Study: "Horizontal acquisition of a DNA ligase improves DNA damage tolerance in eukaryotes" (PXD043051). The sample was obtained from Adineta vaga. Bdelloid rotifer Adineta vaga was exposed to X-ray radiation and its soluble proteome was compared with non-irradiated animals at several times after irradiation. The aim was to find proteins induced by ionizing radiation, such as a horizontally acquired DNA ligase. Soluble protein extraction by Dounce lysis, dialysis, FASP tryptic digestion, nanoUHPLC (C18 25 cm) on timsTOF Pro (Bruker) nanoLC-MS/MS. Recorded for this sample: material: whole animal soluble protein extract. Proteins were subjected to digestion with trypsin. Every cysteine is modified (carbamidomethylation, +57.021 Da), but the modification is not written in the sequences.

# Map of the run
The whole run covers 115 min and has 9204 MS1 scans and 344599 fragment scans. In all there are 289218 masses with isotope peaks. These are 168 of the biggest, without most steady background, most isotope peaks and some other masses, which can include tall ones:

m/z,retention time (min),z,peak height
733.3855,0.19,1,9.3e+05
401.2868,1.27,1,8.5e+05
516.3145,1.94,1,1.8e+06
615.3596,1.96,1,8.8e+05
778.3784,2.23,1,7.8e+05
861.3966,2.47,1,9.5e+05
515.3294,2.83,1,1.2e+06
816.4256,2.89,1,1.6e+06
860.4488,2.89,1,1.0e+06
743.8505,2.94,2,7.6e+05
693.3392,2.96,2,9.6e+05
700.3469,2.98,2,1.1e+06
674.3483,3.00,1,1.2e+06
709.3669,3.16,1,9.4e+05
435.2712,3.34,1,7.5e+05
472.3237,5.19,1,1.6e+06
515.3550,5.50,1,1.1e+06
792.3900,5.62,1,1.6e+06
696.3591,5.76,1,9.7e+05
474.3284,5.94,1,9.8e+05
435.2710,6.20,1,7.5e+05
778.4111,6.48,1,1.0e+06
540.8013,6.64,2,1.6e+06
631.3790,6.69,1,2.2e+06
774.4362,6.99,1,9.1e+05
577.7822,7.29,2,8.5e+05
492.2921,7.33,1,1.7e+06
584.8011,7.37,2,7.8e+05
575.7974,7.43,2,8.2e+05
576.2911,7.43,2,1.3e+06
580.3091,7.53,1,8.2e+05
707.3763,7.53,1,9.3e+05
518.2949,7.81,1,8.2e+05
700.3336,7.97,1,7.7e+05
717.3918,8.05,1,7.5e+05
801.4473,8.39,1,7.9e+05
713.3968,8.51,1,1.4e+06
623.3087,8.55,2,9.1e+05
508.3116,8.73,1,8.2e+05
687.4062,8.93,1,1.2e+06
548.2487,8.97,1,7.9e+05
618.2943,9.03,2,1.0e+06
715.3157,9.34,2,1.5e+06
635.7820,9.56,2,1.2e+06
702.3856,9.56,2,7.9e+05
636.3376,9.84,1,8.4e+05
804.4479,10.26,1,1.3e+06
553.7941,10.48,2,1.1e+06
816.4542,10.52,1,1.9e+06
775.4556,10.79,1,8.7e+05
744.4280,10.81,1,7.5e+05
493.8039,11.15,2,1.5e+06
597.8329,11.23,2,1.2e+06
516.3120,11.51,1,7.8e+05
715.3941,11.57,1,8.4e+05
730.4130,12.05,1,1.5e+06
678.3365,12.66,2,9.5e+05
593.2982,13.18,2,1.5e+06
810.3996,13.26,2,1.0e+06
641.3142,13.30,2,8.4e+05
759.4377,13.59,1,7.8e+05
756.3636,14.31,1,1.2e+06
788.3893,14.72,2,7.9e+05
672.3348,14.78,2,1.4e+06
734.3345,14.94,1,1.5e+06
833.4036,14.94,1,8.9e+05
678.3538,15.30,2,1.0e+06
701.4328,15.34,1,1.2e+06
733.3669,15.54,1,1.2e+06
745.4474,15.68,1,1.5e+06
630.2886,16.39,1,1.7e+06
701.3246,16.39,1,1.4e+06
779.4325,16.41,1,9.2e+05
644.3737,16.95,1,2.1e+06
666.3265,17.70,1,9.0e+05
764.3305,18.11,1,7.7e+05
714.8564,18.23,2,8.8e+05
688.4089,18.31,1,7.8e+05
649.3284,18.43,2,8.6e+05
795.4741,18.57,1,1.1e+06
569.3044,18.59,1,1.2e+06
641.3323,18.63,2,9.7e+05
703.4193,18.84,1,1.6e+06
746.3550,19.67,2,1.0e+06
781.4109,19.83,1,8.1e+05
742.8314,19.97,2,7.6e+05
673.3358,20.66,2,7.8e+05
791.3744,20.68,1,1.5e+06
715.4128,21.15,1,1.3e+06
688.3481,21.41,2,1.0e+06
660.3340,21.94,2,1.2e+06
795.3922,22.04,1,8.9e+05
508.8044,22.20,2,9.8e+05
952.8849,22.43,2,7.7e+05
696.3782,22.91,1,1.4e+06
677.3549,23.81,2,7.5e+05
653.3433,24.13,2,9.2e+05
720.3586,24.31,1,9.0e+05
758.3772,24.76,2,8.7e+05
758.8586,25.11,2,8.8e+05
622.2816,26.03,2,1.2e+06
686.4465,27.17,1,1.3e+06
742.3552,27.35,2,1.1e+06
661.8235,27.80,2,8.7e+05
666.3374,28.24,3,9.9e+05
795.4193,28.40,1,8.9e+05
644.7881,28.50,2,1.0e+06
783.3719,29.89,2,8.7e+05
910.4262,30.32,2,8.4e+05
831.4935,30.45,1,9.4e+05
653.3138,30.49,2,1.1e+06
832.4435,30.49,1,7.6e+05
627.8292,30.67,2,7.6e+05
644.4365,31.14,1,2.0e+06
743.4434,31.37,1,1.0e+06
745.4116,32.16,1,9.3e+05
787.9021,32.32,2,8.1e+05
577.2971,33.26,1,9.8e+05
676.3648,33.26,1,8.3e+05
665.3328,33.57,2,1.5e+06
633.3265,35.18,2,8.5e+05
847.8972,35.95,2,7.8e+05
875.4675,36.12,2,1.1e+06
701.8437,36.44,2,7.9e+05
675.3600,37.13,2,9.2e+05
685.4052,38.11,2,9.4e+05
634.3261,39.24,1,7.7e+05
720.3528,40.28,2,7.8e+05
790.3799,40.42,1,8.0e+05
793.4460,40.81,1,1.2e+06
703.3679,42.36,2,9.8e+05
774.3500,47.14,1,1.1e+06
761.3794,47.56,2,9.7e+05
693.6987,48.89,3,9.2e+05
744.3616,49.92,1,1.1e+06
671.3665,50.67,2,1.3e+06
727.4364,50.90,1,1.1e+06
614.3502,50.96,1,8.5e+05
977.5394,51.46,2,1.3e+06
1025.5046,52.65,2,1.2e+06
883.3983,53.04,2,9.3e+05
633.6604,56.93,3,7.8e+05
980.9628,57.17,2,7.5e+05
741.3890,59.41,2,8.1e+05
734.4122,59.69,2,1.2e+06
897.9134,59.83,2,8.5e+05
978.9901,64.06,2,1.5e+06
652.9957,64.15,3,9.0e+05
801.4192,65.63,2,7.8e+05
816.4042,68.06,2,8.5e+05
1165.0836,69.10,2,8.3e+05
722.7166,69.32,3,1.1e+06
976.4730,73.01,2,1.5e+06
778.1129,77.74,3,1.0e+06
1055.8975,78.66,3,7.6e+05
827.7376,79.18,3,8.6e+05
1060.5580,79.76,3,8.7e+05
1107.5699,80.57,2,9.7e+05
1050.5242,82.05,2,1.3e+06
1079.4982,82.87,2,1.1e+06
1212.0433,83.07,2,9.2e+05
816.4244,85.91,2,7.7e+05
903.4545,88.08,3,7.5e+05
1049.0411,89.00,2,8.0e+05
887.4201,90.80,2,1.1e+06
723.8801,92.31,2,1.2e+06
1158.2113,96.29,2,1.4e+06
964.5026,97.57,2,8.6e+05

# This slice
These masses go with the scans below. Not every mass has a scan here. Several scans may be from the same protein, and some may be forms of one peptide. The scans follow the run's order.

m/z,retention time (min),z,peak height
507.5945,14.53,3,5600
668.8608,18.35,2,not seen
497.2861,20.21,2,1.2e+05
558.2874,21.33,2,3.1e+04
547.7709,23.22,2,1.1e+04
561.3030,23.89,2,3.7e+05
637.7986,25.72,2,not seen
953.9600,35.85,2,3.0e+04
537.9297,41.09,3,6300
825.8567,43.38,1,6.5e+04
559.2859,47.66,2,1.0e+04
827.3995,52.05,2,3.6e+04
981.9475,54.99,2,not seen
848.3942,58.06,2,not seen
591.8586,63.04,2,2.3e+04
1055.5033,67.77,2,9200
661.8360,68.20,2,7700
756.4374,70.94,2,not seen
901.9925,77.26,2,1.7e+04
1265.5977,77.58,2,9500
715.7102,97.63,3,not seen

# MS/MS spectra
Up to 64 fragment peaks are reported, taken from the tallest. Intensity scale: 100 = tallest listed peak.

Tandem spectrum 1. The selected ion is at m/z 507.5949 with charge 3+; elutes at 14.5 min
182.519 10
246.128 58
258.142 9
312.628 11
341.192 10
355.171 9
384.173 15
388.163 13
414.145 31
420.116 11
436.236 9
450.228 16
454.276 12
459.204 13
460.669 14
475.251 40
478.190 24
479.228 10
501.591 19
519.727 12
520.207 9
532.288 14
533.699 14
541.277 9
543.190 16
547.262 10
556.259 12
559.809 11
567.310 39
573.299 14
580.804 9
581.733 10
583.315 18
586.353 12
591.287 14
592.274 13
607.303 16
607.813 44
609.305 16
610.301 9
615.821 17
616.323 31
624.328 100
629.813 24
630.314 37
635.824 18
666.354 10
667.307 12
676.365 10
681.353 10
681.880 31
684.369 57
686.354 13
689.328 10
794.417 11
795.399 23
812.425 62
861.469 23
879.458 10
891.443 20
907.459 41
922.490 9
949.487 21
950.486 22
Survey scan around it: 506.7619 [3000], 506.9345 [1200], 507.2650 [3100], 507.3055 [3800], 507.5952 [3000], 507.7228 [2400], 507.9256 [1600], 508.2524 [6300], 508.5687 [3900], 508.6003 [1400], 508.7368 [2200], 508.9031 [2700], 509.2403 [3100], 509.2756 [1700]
Putative IDs:
#1 CINALHQTELHGK, probability 99%
Source protein: RRM domain-containing protein (EDS130_LOCUS28590, A0A815AYI2, Adineta ricciae)
Interpreted peaks: 246.128 = a_2, 341.192 = y_3, 355.171 = b_6++, 388.163 = b_3, 454.276 = y_4, 459.204 = b_4, 475.251 = y_8++, 501.591 = precursor-H2O+++, 567.310 = y_10++, 583.315 = y_5, 615.821 = y_11-NH3++, 624.328 = y_11++, 666.354 = y_6-H2O, 684.369 = y_6, 794.417 = y_7-H2O, 795.399 = y_7-NH3, 812.425 = y_7, 949.487 = y_8, 950.486 = y_8 isotope

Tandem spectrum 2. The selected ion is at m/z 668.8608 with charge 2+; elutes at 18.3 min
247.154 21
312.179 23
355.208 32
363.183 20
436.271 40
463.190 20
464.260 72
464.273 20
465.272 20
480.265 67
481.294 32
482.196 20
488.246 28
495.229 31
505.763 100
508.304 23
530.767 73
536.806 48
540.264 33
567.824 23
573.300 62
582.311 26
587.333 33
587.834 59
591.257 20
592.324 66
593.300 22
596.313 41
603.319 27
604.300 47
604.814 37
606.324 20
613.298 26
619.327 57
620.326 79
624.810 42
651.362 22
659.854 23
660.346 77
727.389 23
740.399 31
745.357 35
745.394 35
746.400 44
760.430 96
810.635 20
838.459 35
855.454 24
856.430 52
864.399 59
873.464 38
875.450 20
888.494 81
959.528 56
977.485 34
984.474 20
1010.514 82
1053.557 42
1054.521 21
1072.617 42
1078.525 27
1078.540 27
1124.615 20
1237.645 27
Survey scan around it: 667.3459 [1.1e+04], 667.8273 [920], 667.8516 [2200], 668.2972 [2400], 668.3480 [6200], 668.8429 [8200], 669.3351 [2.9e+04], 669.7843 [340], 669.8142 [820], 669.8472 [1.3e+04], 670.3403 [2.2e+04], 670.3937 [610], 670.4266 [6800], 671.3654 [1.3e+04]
Putative IDs:
#1 VNIHQFVTNHK, probability 99%
Source protein: AIG1-like protein (B3G4J0, Adineta vaga)
Interpreted peaks: 464.260 = b_4, 505.763 = y_8++, 592.324 = b_5, 619.327 = y_10++, 659.854 = precursor-H2O++, 660.346 = precursor-NH3++, 727.389 = y_6-H2O, 745.394 = y_6, 838.459 = b_7, 855.454 = y_7-H2O, 856.430 = y_7-NH3, 873.464 = y_7, 1010.514 = y_8, 1053.557 = b_9, 1237.645 = y_10

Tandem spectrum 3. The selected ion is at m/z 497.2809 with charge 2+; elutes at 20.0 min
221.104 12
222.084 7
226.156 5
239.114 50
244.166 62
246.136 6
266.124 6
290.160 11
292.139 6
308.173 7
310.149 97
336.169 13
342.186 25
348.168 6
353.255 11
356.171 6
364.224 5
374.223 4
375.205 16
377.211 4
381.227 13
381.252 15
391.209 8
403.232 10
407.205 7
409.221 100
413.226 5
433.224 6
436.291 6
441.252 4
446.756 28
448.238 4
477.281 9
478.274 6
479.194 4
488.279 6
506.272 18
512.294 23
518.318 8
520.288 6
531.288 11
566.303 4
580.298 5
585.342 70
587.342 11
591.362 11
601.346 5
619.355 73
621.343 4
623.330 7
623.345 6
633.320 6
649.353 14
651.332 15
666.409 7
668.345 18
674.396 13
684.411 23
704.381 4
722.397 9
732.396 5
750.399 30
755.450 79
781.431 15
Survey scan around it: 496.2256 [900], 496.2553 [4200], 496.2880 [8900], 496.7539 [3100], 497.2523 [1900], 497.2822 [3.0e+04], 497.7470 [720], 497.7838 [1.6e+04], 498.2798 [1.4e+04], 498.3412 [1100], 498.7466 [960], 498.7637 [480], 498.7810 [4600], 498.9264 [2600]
Putative IDs: unidentified

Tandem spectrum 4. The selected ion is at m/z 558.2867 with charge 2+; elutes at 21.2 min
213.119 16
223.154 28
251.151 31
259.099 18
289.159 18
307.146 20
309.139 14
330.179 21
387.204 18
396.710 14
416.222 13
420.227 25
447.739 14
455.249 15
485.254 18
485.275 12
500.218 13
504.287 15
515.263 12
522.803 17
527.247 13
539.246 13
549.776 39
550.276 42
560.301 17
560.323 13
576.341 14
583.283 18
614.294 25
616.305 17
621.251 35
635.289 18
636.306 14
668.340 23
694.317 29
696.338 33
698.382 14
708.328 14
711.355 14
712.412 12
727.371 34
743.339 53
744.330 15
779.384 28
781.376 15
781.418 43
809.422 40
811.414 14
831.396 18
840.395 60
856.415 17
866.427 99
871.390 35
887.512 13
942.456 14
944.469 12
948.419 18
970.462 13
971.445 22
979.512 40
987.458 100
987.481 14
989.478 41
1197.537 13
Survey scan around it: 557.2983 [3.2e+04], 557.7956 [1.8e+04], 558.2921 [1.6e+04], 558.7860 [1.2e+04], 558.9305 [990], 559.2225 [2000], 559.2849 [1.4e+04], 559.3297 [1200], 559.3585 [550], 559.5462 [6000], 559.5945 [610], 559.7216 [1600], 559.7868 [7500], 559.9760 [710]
Putative IDs:
#1 KFEQYLCK, probability 99%
Source protein: Uncharacterized protein (EDS130_LOCUS5819, A0A813TY89, Adineta ricciae)
Interpreted peaks: 307.146 = y_2, 387.204 = b_3-H2O, 420.227 = y_3, 515.263 = b_4-H2O, 549.776 = precursor-NH3++, 550.276 = precursor-NH3++ isotope, 583.283 = y_4, 668.340 = a_5, 694.317 = y_5-NH3, 696.338 = b_5, 711.355 = y_5, 809.422 = b_6, 840.395 = y_6, 987.458 = y_7

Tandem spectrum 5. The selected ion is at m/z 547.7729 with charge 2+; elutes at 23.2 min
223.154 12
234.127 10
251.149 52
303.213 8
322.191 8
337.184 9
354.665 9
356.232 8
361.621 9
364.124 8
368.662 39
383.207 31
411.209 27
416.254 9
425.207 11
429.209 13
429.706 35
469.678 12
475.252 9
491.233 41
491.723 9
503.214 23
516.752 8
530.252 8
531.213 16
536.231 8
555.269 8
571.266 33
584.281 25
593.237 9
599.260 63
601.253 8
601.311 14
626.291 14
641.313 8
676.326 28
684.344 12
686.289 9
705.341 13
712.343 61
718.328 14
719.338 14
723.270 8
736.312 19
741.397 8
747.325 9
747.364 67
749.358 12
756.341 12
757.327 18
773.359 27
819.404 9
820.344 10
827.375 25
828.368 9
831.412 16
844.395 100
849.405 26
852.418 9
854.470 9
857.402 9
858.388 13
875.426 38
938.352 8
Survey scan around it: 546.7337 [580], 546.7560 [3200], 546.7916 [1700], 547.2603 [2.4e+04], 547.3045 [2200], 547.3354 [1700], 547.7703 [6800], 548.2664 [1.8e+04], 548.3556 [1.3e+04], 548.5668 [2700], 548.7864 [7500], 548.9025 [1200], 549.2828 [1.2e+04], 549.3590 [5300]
Putative IDs:
#1 LHAFDQHLN, probability 99%
Source protein: U6 snRNA-associated Sm-like protein LSm3 (LSM3, A0A815VJ33, Adineta ricciae)
Interpreted peaks: 223.154 = a_2, 251.149 = b_2, 322.191 = b_3, 383.207 = y_3, 425.207 = b_7++, 491.233 = y_8++, 584.281 = b_5, 626.291 = y_5, 684.344 = a_6, 712.343 = b_6, 756.341 = y_6-NH3, 773.359 = y_6, 827.375 = y_7-NH3, 844.395 = y_7, 849.405 = b_7

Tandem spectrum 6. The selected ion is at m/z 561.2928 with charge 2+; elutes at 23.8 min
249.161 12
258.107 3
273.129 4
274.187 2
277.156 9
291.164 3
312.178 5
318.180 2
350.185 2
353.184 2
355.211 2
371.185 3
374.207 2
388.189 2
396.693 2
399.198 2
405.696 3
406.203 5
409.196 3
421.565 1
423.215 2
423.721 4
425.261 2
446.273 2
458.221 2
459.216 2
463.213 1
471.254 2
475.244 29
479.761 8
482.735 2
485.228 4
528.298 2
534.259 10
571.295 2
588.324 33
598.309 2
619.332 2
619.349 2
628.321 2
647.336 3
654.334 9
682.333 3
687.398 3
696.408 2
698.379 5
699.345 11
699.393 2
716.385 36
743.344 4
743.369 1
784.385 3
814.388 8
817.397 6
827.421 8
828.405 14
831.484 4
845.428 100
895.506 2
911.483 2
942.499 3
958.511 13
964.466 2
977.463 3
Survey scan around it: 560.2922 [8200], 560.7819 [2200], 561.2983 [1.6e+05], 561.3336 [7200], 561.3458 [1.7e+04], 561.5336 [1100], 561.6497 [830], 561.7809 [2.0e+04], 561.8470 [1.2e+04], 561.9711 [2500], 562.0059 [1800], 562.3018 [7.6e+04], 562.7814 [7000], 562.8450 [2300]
Putative IDs:
#1 IYEQLWNR, probability 85%
#2 YIEQLWNR, probability 10%
Source protein: Phytanoyl-CoA dioxygenase (EDS130_LOCUS40678, A0A815R1B2, Adineta ricciae)
Interpreted peaks (first sequence): 249.161 = a_2, 258.107 = int. EQ, 277.156 = b_2, 350.185 = y_5-NH3++, 388.189 = b_3-H2O, 406.203 = b_3, 423.215 = y_6++, 458.221 = y_3-NH3, 475.244 = y_3, 534.259 = b_4, 571.295 = y_4-NH3, 588.324 = y_4, 619.349 = a_5, 647.336 = b_5, 699.345 = y_5-NH3, 716.385 = y_5, 827.421 = y_6-H2O, 828.405 = y_6-NH3, 845.428 = y_6

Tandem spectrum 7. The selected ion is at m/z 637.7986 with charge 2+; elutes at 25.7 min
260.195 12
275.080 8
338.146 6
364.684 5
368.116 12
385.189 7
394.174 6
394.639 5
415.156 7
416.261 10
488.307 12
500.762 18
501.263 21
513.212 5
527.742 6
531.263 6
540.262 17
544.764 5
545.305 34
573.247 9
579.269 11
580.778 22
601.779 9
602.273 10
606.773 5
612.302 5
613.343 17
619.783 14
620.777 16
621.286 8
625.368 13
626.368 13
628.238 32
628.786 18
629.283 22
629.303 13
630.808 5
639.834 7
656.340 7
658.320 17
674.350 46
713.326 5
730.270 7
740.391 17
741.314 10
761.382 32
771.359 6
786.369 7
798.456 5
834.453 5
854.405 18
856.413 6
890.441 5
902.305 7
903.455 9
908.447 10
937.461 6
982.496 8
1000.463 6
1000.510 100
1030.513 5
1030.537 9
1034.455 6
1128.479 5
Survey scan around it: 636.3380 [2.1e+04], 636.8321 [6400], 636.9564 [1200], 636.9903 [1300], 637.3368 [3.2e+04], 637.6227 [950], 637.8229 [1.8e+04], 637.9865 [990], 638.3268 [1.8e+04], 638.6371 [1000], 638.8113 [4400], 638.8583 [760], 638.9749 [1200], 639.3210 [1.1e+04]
Putative IDs:
#1 NCPYDHEVLK, probability 99%
Source protein: Serine/threonine-protein kinase RIO2 (JYZ213_LOCUS7507, A0A813VQY0, Adineta steineri)
Interpreted peaks: 260.195 = y_2, 275.080 = b_2, 488.307 = y_4, 500.762 = y_8++, 501.263 = y_8++ isotope, 513.212 = int. PYDH, 580.778 = y_9++, 625.368 = y_5, 628.786 = precursor-H2O++, 629.283 = precursor-NH3++, 740.391 = y_6, 903.455 = y_7, 982.496 = y_8-H2O, 1000.510 = y_8, 1128.479 = b_9

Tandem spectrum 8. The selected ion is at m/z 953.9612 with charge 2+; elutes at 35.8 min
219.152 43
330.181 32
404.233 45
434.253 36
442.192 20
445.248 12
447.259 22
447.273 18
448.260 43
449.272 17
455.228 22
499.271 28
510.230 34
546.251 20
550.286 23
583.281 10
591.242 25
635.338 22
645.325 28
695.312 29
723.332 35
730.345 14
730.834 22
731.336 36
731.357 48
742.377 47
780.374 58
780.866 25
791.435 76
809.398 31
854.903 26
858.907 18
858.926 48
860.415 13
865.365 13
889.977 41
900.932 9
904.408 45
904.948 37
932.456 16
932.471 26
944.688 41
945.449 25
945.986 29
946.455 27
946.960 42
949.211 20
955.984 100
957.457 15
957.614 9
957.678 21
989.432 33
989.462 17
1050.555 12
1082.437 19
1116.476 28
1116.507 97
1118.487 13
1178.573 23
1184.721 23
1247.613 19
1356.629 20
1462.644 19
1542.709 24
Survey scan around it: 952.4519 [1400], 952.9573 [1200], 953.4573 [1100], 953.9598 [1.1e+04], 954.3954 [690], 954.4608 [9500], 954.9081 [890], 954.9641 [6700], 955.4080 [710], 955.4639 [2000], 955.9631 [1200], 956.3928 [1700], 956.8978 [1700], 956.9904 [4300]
Putative IDs: no peptide assigned

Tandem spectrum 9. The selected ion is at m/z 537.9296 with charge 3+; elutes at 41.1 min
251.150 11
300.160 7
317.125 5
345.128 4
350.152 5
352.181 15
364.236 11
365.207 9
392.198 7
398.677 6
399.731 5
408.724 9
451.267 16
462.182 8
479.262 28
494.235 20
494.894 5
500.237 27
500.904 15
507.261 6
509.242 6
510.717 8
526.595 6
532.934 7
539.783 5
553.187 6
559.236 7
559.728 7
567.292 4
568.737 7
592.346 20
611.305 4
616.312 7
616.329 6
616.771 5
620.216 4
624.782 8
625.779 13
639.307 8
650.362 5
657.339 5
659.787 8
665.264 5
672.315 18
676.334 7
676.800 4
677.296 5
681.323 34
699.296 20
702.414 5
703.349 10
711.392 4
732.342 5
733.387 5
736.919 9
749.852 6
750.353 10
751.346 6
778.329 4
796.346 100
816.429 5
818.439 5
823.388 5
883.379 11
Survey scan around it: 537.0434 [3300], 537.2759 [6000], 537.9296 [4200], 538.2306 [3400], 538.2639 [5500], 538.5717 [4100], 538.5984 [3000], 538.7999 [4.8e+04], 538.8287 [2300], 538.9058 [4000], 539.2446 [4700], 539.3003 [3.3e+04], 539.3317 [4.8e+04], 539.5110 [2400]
Putative IDs:
#1 IHLIDHSPCFGMGK, probability 99%
Source protein: Uncharacterized protein (EDS130_LOCUS5819, A0A813TY89, Adineta ricciae)
Interpreted peaks: 251.150 = b_2, 350.152 = y_6++, 364.236 = b_3, 365.207 = b_6++, 392.198 = y_4, 398.677 = y_7++, 408.724 = b_7++, 462.182 = int. PCFG, 479.262 = int. HLID, 500.237 = y_13+++, 510.717 = y_9++, 559.236 = y_10-H2O++, 559.728 = y_10-NH3++, 592.346 = b_5, 624.782 = y_11++, 639.307 = b_11++, 672.315 = y_12-H2O++, 681.323 = y_12++, 699.296 = y_6, 711.392 = b_6-H2O, 749.852 = y_13++, 750.353 = y_13++ isotope, 796.346 = y_7, 816.429 = b_7, 883.379 = y_8

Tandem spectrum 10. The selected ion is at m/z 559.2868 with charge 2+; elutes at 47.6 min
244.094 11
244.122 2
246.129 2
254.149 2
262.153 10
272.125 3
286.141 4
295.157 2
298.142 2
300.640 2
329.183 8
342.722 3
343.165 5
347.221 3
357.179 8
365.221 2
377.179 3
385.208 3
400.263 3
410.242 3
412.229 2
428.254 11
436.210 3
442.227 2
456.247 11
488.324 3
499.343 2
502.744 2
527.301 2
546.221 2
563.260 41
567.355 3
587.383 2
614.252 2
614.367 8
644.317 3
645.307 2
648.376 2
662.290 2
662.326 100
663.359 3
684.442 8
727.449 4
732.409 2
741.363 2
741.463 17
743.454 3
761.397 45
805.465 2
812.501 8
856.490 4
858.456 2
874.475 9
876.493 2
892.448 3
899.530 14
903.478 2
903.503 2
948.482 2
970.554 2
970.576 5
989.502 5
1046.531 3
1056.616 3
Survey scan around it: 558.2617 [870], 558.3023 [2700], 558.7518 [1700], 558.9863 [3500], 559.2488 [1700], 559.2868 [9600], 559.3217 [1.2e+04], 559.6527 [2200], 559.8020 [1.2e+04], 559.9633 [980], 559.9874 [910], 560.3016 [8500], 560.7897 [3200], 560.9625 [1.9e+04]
Putative IDs:
#1 AGDLVVWDSR, probability 99%
Source protein: Phytanoyl-CoA dioxygenase (EDS130_LOCUS40678, A0A815R1B2, Adineta ricciae)
Interpreted peaks: 244.094 = b_3, 262.153 = y_2, 286.141 = int. GDL, 329.183 = a_4, 357.179 = b_4, 377.179 = y_3, 385.208 = int. GDLV, 428.254 = a_5, 456.247 = b_5, 563.260 = y_4, 644.317 = y_5-H2O, 645.307 = y_5-NH3, 662.326 = y_5, 761.397 = y_6, 874.475 = y_7, 989.502 = y_8, 1046.531 = y_9
Further peaks fit a co-eluting peptide: FASAGPVLSIR, 2+, precursor 559.32. Ions: 488.324 = y_4, 684.442 = y_6, 741.463 = y_7, 812.501 = y_8, 899.530 = y_9, 970.576 = y_10

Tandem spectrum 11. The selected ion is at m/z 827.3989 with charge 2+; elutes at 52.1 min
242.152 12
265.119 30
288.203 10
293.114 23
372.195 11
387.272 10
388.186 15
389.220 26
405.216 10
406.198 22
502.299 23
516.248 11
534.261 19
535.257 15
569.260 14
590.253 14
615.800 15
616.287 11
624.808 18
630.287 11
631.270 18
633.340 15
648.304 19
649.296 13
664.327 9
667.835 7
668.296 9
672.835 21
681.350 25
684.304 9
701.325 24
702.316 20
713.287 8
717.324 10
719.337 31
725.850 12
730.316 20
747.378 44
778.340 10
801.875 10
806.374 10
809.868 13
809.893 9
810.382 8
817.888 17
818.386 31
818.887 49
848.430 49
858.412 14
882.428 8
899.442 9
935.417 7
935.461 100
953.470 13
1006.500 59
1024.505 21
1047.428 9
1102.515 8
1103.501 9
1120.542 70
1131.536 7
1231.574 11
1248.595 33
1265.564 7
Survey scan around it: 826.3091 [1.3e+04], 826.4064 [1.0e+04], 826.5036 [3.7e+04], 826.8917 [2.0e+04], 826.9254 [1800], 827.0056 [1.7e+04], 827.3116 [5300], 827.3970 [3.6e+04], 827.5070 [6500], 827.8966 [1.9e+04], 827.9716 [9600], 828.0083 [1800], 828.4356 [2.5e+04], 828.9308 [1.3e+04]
Putative IDs:
#1 EYLQNASTNMDVLR, probability 99%
Source protein: Uncharacterized protein (EDS130_LOCUS40483, A0A815QPE4, Adineta ricciae)
Interpreted peaks: 242.152 = int. LQ, 265.119 = a_2, 288.203 = y_2, 293.114 = b_2, 387.272 = y_3, 388.186 = b_3-H2O, 405.216 = int. YLQ, 406.198 = b_3, 502.299 = y_4, 516.248 = b_4-H2O, 534.261 = b_4, 615.800 = y_11-H2O++, 616.287 = y_11-NH3++, 624.808 = y_11++, 630.287 = b_5-H2O, 631.270 = b_5-NH3, 633.340 = y_5, 648.304 = b_5, 672.835 = y_12-NH3++, 681.350 = y_12++, 701.325 = b_6-H2O, 702.316 = b_6-NH3, 719.337 = b_6, 747.378 = y_6, 806.374 = b_7, 818.386 = precursor-H2O++, 818.887 = precursor-NH3++, 848.430 = y_7, 935.461 = y_8, 1006.500 = y_9, 1120.542 = y_10, 1231.574 = y_11-NH3, 1248.595 = y_11

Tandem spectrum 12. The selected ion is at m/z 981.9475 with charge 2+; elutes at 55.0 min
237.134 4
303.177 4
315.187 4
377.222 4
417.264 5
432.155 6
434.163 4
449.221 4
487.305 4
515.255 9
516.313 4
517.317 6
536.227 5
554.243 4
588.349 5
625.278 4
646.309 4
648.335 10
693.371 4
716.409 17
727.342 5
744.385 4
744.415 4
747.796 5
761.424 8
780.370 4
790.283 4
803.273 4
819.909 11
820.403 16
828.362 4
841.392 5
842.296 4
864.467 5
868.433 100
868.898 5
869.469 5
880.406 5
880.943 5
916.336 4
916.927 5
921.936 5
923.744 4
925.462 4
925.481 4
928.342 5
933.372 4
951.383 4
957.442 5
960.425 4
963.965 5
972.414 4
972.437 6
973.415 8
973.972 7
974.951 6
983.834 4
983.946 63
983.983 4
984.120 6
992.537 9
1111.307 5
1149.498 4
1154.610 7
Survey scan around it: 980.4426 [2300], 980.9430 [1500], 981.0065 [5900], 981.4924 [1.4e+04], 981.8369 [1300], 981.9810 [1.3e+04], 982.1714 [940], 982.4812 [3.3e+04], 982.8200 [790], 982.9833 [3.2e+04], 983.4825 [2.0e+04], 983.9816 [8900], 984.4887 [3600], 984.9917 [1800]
Putative IDs:
#1 EMGNMNEYQFQTAIQR picked at isotope +3, probability 65%
#2 something unlisted, probability 35%
Source protein: AIG1-like protein (B3G4J0, Adineta vaga), if the peptide is right
Interpreted peaks: 303.177 = y_2, 432.155 = b_4, 487.305 = y_4, 588.349 = y_5, 716.409 = y_6, 841.392 = y_14-H2O++, 1154.610 = y_9

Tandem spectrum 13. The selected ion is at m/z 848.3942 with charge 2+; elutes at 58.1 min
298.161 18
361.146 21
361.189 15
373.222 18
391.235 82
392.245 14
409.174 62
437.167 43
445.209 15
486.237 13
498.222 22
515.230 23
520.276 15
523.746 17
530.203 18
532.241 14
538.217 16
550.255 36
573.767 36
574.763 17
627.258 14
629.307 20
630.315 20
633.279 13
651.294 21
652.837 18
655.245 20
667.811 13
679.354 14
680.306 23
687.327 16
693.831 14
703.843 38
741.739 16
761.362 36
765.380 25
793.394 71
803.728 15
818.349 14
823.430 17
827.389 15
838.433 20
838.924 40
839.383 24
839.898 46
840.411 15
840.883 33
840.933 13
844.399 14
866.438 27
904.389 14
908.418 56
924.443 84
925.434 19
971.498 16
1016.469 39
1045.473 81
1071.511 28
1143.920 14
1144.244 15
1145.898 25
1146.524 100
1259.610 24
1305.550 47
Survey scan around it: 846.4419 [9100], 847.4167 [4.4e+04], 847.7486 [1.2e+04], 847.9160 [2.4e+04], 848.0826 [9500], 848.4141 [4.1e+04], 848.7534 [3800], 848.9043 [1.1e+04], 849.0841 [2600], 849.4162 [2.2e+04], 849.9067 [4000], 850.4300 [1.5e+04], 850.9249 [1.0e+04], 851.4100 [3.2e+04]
Putative IDs:
#1 SSDFITHDLCEPFK, probability 99%
Source protein: tRNA:m(4)X modification enzyme TRM13 (XAT740_LOCUS51473, A0A816D4L2, Adineta ricciae)
Interpreted peaks: 373.222 = y_3-H2O, 391.235 = y_3, 409.174 = a_4, 437.167 = b_4, 520.276 = y_4, 532.241 = b_5-H2O, 550.255 = b_5, 573.767 = y_9++, 630.315 = y_10++, 633.279 = b_6-H2O, 651.294 = b_6, 680.306 = y_5, 703.843 = y_11++, 761.362 = y_12++, 793.394 = y_6, 839.383 = precursor-H2O++, 908.418 = y_7, 1016.469 = b_9, 1045.473 = y_8, 1146.524 = y_9, 1259.610 = y_10, 1305.550 = b_11

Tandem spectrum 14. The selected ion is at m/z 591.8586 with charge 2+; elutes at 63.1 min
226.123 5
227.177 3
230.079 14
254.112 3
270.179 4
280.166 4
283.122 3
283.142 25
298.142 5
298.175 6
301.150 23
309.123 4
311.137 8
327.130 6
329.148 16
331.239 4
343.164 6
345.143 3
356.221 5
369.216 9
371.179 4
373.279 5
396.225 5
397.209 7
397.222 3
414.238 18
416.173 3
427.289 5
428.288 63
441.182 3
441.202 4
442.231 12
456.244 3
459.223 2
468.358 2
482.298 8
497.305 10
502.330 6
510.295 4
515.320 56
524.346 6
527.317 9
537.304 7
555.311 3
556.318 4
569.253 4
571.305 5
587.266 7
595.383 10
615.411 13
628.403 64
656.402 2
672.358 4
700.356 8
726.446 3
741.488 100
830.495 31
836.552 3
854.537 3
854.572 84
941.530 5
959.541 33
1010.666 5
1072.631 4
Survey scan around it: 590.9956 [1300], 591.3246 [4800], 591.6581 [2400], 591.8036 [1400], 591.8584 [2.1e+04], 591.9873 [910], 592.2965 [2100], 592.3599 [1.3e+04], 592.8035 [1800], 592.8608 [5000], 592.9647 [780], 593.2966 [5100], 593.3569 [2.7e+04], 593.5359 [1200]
Putative IDs:
#1 GDGVILISPLAK, probability 99%
Source protein: U6 snRNA-associated Sm-like protein LSm3 (LSM3, A0A815VJ33, Adineta ricciae)
Interpreted peaks: 227.177 = int. IL, 230.079 = b_3, 280.166 = int. ISP-H2O, 298.175 = int. ISP, 301.150 = a_4, 311.137 = b_4-H2O, 329.148 = b_4, 331.239 = y_3, 369.216 = int. SPLA, 414.238 = a_5, 428.288 = y_4, 442.231 = b_5, 497.305 = y_5-H2O, 515.320 = y_5, 527.317 = a_6, 537.304 = b_6-H2O, 555.311 = b_6, 628.403 = y_6, 741.488 = y_7, 836.552 = y_8-H2O, 854.572 = y_8, 1010.666 = y_10

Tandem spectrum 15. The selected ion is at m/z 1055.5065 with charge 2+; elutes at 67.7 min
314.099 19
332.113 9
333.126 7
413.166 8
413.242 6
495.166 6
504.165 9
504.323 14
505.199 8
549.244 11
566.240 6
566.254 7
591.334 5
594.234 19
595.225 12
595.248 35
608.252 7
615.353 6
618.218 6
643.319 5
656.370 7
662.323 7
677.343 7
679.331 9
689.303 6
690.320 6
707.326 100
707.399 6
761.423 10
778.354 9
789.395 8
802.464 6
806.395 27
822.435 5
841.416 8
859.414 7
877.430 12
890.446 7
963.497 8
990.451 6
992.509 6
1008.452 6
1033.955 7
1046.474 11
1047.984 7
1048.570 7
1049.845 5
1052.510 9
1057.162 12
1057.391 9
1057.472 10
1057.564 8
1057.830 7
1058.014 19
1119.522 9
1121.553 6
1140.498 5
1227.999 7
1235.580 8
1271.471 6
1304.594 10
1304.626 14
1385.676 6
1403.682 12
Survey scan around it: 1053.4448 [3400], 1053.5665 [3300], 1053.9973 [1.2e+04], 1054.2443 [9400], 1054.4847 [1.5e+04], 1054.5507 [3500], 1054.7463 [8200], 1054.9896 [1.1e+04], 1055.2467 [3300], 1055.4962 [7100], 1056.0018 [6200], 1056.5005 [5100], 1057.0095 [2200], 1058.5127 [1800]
Putative IDs:
#1 ESDVYIVANENDEQMILK, probability 90%
Source protein: Serine/threonine-protein kinase RIO2 (JYZ213_LOCUS7507, A0A813VQY0, Adineta steineri)
Interpreted peaks: 314.099 = b_3-H2O, 332.113 = b_3, 413.166 = b_4-H2O, 504.323 = y_4, 594.234 = b_5, 615.353 = y_5-NH3, 679.331 = a_6, 707.326 = b_6, 761.423 = y_6, 806.395 = b_7, 859.414 = b_8-H2O, 877.430 = b_8, 1119.522 = y_9, 1304.626 = y_11, 1385.676 = y_12-H2O, 1403.682 = y_12

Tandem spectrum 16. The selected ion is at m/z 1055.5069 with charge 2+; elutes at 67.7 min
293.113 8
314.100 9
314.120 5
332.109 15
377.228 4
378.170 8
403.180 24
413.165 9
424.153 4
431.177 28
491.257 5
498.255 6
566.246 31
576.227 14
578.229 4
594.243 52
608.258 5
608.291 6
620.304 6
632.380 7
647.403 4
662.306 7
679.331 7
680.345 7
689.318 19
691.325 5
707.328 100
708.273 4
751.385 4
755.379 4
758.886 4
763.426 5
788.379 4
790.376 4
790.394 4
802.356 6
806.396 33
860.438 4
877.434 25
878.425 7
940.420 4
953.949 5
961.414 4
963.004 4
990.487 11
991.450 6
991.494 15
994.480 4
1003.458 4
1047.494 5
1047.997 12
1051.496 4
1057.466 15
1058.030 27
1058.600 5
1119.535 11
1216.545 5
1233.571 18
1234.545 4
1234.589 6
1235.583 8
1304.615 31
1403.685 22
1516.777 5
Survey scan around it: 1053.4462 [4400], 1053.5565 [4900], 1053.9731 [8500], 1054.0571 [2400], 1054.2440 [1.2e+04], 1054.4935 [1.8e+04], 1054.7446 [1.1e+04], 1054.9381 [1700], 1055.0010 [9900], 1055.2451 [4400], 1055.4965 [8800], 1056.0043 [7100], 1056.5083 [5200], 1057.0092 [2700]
The same precursor as scan 15 and at about the same time. Shared peaks include that scan's b_3, b_5, b_6, b_7, b_8, y_9, y_11 and y_12.
Putative IDs:
#1 ESDVYIVANENDEQMILK, probability 99%
Source protein: Serine/threonine-protein kinase RIO2 (JYZ213_LOCUS7507, A0A813VQY0, Adineta steineri)
Interpreted peaks: 314.100 = b_3-H2O, 332.109 = b_3, 403.180 = a_4, 413.165 = b_4-H2O, 431.177 = b_4, 566.246 = a_5, 576.227 = b_5-H2O, 594.243 = b_5, 608.291 = y_10-H2O++, 632.380 = y_5, 679.331 = a_6, 689.318 = b_6-H2O, 707.328 = b_6, 758.886 = y_13++, 788.379 = b_7-H2O, 806.396 = b_7, 877.434 = b_8, 990.487 = y_8, 1119.535 = y_9, 1216.545 = b_11-H2O, 1233.571 = y_10, 1234.545 = b_11, 1304.615 = y_11, 1403.685 = y_12, 1516.777 = y_13

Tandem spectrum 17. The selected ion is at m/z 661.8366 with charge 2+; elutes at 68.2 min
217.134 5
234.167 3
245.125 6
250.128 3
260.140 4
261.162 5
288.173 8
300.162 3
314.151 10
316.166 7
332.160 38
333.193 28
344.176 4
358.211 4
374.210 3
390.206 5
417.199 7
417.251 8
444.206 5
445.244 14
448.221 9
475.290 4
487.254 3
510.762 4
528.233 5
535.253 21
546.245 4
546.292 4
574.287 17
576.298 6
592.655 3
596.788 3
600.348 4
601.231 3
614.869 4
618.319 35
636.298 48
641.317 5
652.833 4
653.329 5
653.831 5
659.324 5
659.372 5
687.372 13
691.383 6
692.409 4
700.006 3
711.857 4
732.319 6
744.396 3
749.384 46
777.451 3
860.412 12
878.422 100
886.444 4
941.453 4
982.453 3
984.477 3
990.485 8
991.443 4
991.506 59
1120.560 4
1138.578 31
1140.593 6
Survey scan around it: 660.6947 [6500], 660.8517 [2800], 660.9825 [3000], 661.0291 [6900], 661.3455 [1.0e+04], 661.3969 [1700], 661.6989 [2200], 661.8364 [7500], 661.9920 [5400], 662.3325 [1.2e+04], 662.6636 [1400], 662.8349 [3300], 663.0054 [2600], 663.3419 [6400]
Putative IDs:
#1 SPFIEITSDWK, probability 99%
Source protein: a variant or close relative of Uncharacterized protein (EDS130_LOCUS5819, A0A813TY89, Adineta ricciae)
Interpreted peaks: 261.162 = int. FI, 314.151 = b_3-H2O, 316.166 = y_2-NH3, 332.160 = b_3, 333.193 = y_2, 358.211 = int. PFI, 417.199 = int. ITSD, 417.251 = a_4, 445.244 = b_4, 448.221 = y_3, 487.254 = y_8-H2O++, 535.253 = y_4, 546.292 = a_5, 574.287 = b_5, 618.319 = y_10++, 636.298 = y_5, 652.833 = precursor-H2O++, 653.329 = precursor-H2O++ isotope, 653.831 = precursor-H2O++ 2nd isotope, 659.372 = a_6, 687.372 = b_6, 749.384 = y_6, 860.412 = y_7-H2O, 878.422 = y_7, 990.485 = b_9, 991.506 = y_8, 1120.560 = y_9-H2O, 1138.578 = y_9

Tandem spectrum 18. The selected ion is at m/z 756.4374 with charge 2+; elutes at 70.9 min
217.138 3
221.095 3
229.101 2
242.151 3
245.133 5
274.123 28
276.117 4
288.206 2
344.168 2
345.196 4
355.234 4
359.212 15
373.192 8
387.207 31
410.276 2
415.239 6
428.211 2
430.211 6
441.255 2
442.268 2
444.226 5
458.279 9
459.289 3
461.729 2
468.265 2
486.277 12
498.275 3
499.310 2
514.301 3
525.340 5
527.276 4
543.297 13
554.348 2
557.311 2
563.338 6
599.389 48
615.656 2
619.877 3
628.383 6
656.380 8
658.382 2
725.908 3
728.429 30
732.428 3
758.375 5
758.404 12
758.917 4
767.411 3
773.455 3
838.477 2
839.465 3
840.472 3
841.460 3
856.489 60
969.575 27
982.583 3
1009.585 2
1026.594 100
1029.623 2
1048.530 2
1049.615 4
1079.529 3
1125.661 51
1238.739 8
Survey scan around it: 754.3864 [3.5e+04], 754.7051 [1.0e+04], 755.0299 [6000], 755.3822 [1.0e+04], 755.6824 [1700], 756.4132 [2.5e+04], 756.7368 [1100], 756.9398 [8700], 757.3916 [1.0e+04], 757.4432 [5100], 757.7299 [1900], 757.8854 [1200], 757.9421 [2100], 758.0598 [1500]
Putative IDs:
#1 LLNAMLQEVQPKK, probability 70%
#2 something unlisted, probability 30%
Source protein: Proteasome activator PA28 C-terminal domain-containing protein (JYZ213_LOCUS1244, A0A813MXP1, Adineta steineri), if the peptide is right
Interpreted peaks: 355.234 = y_3-NH3, 373.192 = int. MLQ, 430.211 = int. LNAM, 444.226 = int. AMLQ, 543.297 = b_5, 599.389 = y_5, 628.383 = a_6, 656.380 = b_6, 728.429 = y_6, 767.411 = b_7-NH3, 838.477 = y_7-H2O, 839.465 = y_7-NH3, 856.489 = y_7, 969.575 = y_8

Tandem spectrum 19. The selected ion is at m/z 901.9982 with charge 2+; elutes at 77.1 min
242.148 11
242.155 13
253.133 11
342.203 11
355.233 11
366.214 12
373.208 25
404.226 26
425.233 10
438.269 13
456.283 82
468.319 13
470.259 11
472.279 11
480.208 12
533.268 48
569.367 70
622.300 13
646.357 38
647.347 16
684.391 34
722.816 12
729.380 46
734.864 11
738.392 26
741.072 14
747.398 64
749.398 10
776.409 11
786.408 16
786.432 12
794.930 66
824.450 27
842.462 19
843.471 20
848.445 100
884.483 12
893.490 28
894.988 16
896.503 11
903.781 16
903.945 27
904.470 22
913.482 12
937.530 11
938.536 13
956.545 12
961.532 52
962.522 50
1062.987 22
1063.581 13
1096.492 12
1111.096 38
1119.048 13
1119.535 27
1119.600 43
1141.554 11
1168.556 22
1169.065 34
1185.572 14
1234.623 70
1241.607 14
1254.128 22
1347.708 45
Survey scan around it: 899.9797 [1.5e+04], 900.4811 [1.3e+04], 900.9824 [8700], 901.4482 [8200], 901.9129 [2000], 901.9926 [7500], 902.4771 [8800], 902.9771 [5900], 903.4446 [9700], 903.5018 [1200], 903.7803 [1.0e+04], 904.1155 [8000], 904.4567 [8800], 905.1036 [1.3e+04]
Putative IDs:
#1 TLLQLDGTLTTLETQR, probability 99%
Source protein: Uncharacterized protein (EDS130_LOCUS40483, A0A815QPE4, Adineta ricciae)
Interpreted peaks: 242.148 = int. LQ, 355.233 = int. LLQ, 373.208 = int. GTLT, 404.226 = y_3, 438.269 = b_4-H2O, 456.283 = b_4, 468.319 = int. LLQL, 470.259 = int. LQLD, 533.268 = y_4, 569.367 = b_5, 646.357 = y_5, 684.391 = b_6, 729.380 = y_6-H2O, 738.392 = y_13++, 747.398 = y_6, 786.408 = y_14-NH3++, 794.930 = y_14++, 824.450 = b_8-H2O, 842.462 = b_8, 843.471 = b_8 isotope, 848.445 = y_7, 893.490 = precursor-NH3++, 937.530 = b_9-H2O, 961.532 = y_8, 1119.600 = y_10, 1234.623 = y_11, 1347.708 = y_12

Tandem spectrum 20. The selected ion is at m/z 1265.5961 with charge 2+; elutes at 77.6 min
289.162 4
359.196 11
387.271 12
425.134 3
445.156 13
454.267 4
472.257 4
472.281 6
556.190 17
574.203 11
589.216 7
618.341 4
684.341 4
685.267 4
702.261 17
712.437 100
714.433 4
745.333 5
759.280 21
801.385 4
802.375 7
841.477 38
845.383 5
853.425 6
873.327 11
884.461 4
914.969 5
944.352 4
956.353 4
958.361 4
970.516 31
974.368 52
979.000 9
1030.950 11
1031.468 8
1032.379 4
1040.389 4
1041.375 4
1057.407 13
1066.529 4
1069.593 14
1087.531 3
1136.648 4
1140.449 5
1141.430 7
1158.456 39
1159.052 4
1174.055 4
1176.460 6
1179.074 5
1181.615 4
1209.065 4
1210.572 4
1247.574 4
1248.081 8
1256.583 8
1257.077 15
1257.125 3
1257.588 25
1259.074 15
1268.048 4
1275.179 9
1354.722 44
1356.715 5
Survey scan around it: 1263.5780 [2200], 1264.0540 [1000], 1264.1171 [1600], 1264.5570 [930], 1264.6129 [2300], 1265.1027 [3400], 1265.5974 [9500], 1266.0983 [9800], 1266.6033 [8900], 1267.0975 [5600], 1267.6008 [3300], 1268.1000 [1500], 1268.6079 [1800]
Putative IDs:
#1 [+27.9949]-ADESEQANTTTPTSVEEPLDLVR, probability 30%
#2 ADES[+27.9949]EQANTTTPTSVEEPLDLVR, probability 5%
#3 something unlisted, probability 65%
Source protein: U6 snRNA-associated Sm-like protein LSm3 (LSM3, A0A815VJ33, Adineta ricciae), if the peptide is right
Interpreted peaks (first sequence): 387.271 = y_3, 712.437 = y_6, 759.280 = b_7, 841.477 = y_7, 873.327 = b_8, 956.353 = b_9-H2O, 970.516 = y_8, 974.368 = b_9, 1057.407 = b_10-H2O, 1069.593 = y_9, 1158.456 = b_11-H2O, 1176.460 = b_11, 1256.583 = precursor-H2O++, 1257.077 = precursor-NH3++, 1257.588 = precursor-NH3++ isotope, 1354.722 = y_12

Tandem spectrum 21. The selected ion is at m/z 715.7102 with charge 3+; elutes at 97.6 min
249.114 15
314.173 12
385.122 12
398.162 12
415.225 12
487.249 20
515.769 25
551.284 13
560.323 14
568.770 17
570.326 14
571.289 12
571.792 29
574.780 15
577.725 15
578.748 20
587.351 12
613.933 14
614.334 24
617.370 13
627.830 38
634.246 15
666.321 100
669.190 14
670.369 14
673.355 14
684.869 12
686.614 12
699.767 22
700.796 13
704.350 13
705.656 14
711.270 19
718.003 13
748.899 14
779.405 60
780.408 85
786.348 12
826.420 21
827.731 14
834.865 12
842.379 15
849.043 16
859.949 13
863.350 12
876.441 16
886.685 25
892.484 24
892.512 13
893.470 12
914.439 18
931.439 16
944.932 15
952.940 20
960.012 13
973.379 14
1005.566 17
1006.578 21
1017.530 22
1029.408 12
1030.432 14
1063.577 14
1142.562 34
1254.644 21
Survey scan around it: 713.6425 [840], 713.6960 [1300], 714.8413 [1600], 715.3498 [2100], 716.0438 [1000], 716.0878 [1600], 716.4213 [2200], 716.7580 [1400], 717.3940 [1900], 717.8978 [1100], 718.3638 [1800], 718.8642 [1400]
Putative IDs: no reliable match

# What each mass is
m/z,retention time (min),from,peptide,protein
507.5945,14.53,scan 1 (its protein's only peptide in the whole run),CINALHQTELHGK,RRM domain-containing protein (A0A815AYI2) (rests on one peptide)
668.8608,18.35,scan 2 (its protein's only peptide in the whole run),VNIHQFVTNHK,AIG1-like protein (B3G4J0) (rests on one peptide)
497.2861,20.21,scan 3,unassigned,-
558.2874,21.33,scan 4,KFEQYLCK,Uncharacterized protein (A0A813TY89)
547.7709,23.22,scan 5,LHAFDQHLN,LSM3
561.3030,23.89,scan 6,IYEQLWNR,Phytanoyl-CoA dioxygenase (A0A815R1B2)
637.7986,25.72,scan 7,NCPYDHEVLK,Serine/threonine-protein kinase RIO2 (A0A813VQY0)
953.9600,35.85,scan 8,unassigned,-
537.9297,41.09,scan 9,IHLIDHSPCFGMGK,Uncharacterized protein (A0A813TY89)
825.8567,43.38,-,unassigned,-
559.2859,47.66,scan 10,AGDLVVWDSR,Phytanoyl-CoA dioxygenase (A0A815R1B2)
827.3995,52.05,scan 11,EYLQNASTNMDVLR,Uncharacterized protein (A0A815QPE4)
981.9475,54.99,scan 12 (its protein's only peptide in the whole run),EMGNMNEYQFQTAIQR picked at isotope +3 (uncertain),"AIG1-like protein (B3G4J0), if the peptide is right (rests on one peptide)"
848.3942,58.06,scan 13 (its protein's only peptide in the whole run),SSDFITHDLCEPFK,tRNA:m(4)X modification enzyme TRM13 (A0A816D4L2) (rests on one peptide)
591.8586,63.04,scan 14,GDGVILISPLAK,LSM3
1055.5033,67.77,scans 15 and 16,ESDVYIVANENDEQMILK,Serine/threonine-protein kinase RIO2 (A0A813VQY0)
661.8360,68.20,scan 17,SPFIEITSDWK,a variant or close relative of Uncharacterized protein (A0A813TY89)
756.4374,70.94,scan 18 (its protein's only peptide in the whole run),LLNAMLQEVQPKK (uncertain),"Proteasome activator PA28 C-terminal domain-containing protein (A0A813MXP1), if the peptide is right (rests on one peptide)"
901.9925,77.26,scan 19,TLLQLDGTLTTLETQR,Uncharacterized protein (A0A815QPE4)
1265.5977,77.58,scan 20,[+27.9949]-ADESEQANTTTPTSVEEPLDLVR (only a guess),"LSM3, if the peptide is right"
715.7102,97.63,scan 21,unassigned,-

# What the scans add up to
- Scans 4, 9 and 17: 3 peptides of Uncharacterized protein (EDS130_LOCUS5819, A0A813TY89, Adineta ricciae) or of its close relatives.
- Scans 5 and 14: 2 peptides of U6 snRNA-associated Sm-like protein LSm3 (LSM3, A0A815VJ33, Adineta ricciae). These scans cover residues 45-53 and 91-102 of its 104 residues. Scan 20 may belong here too.
- Scans 6 and 10: 2 peptides of Phytanoyl-CoA dioxygenase (EDS130_LOCUS40678, A0A815R1B2, Adineta ricciae). These scans cover residues 115-122 and 229-238 of its 342 residues.
- Scans 7, 15 and 16: 2 peptides of Serine/threonine-protein kinase RIO2 (JYZ213_LOCUS7507, A0A813VQY0, Adineta steineri). These scans cover residues 81-90 and 535-552 of its 915 residues.
- Scans 11 and 19: 2 peptides of Uncharacterized protein (EDS130_LOCUS40483, A0A815QPE4, Adineta ricciae). These scans cover residues 81-110 of its 216 residues.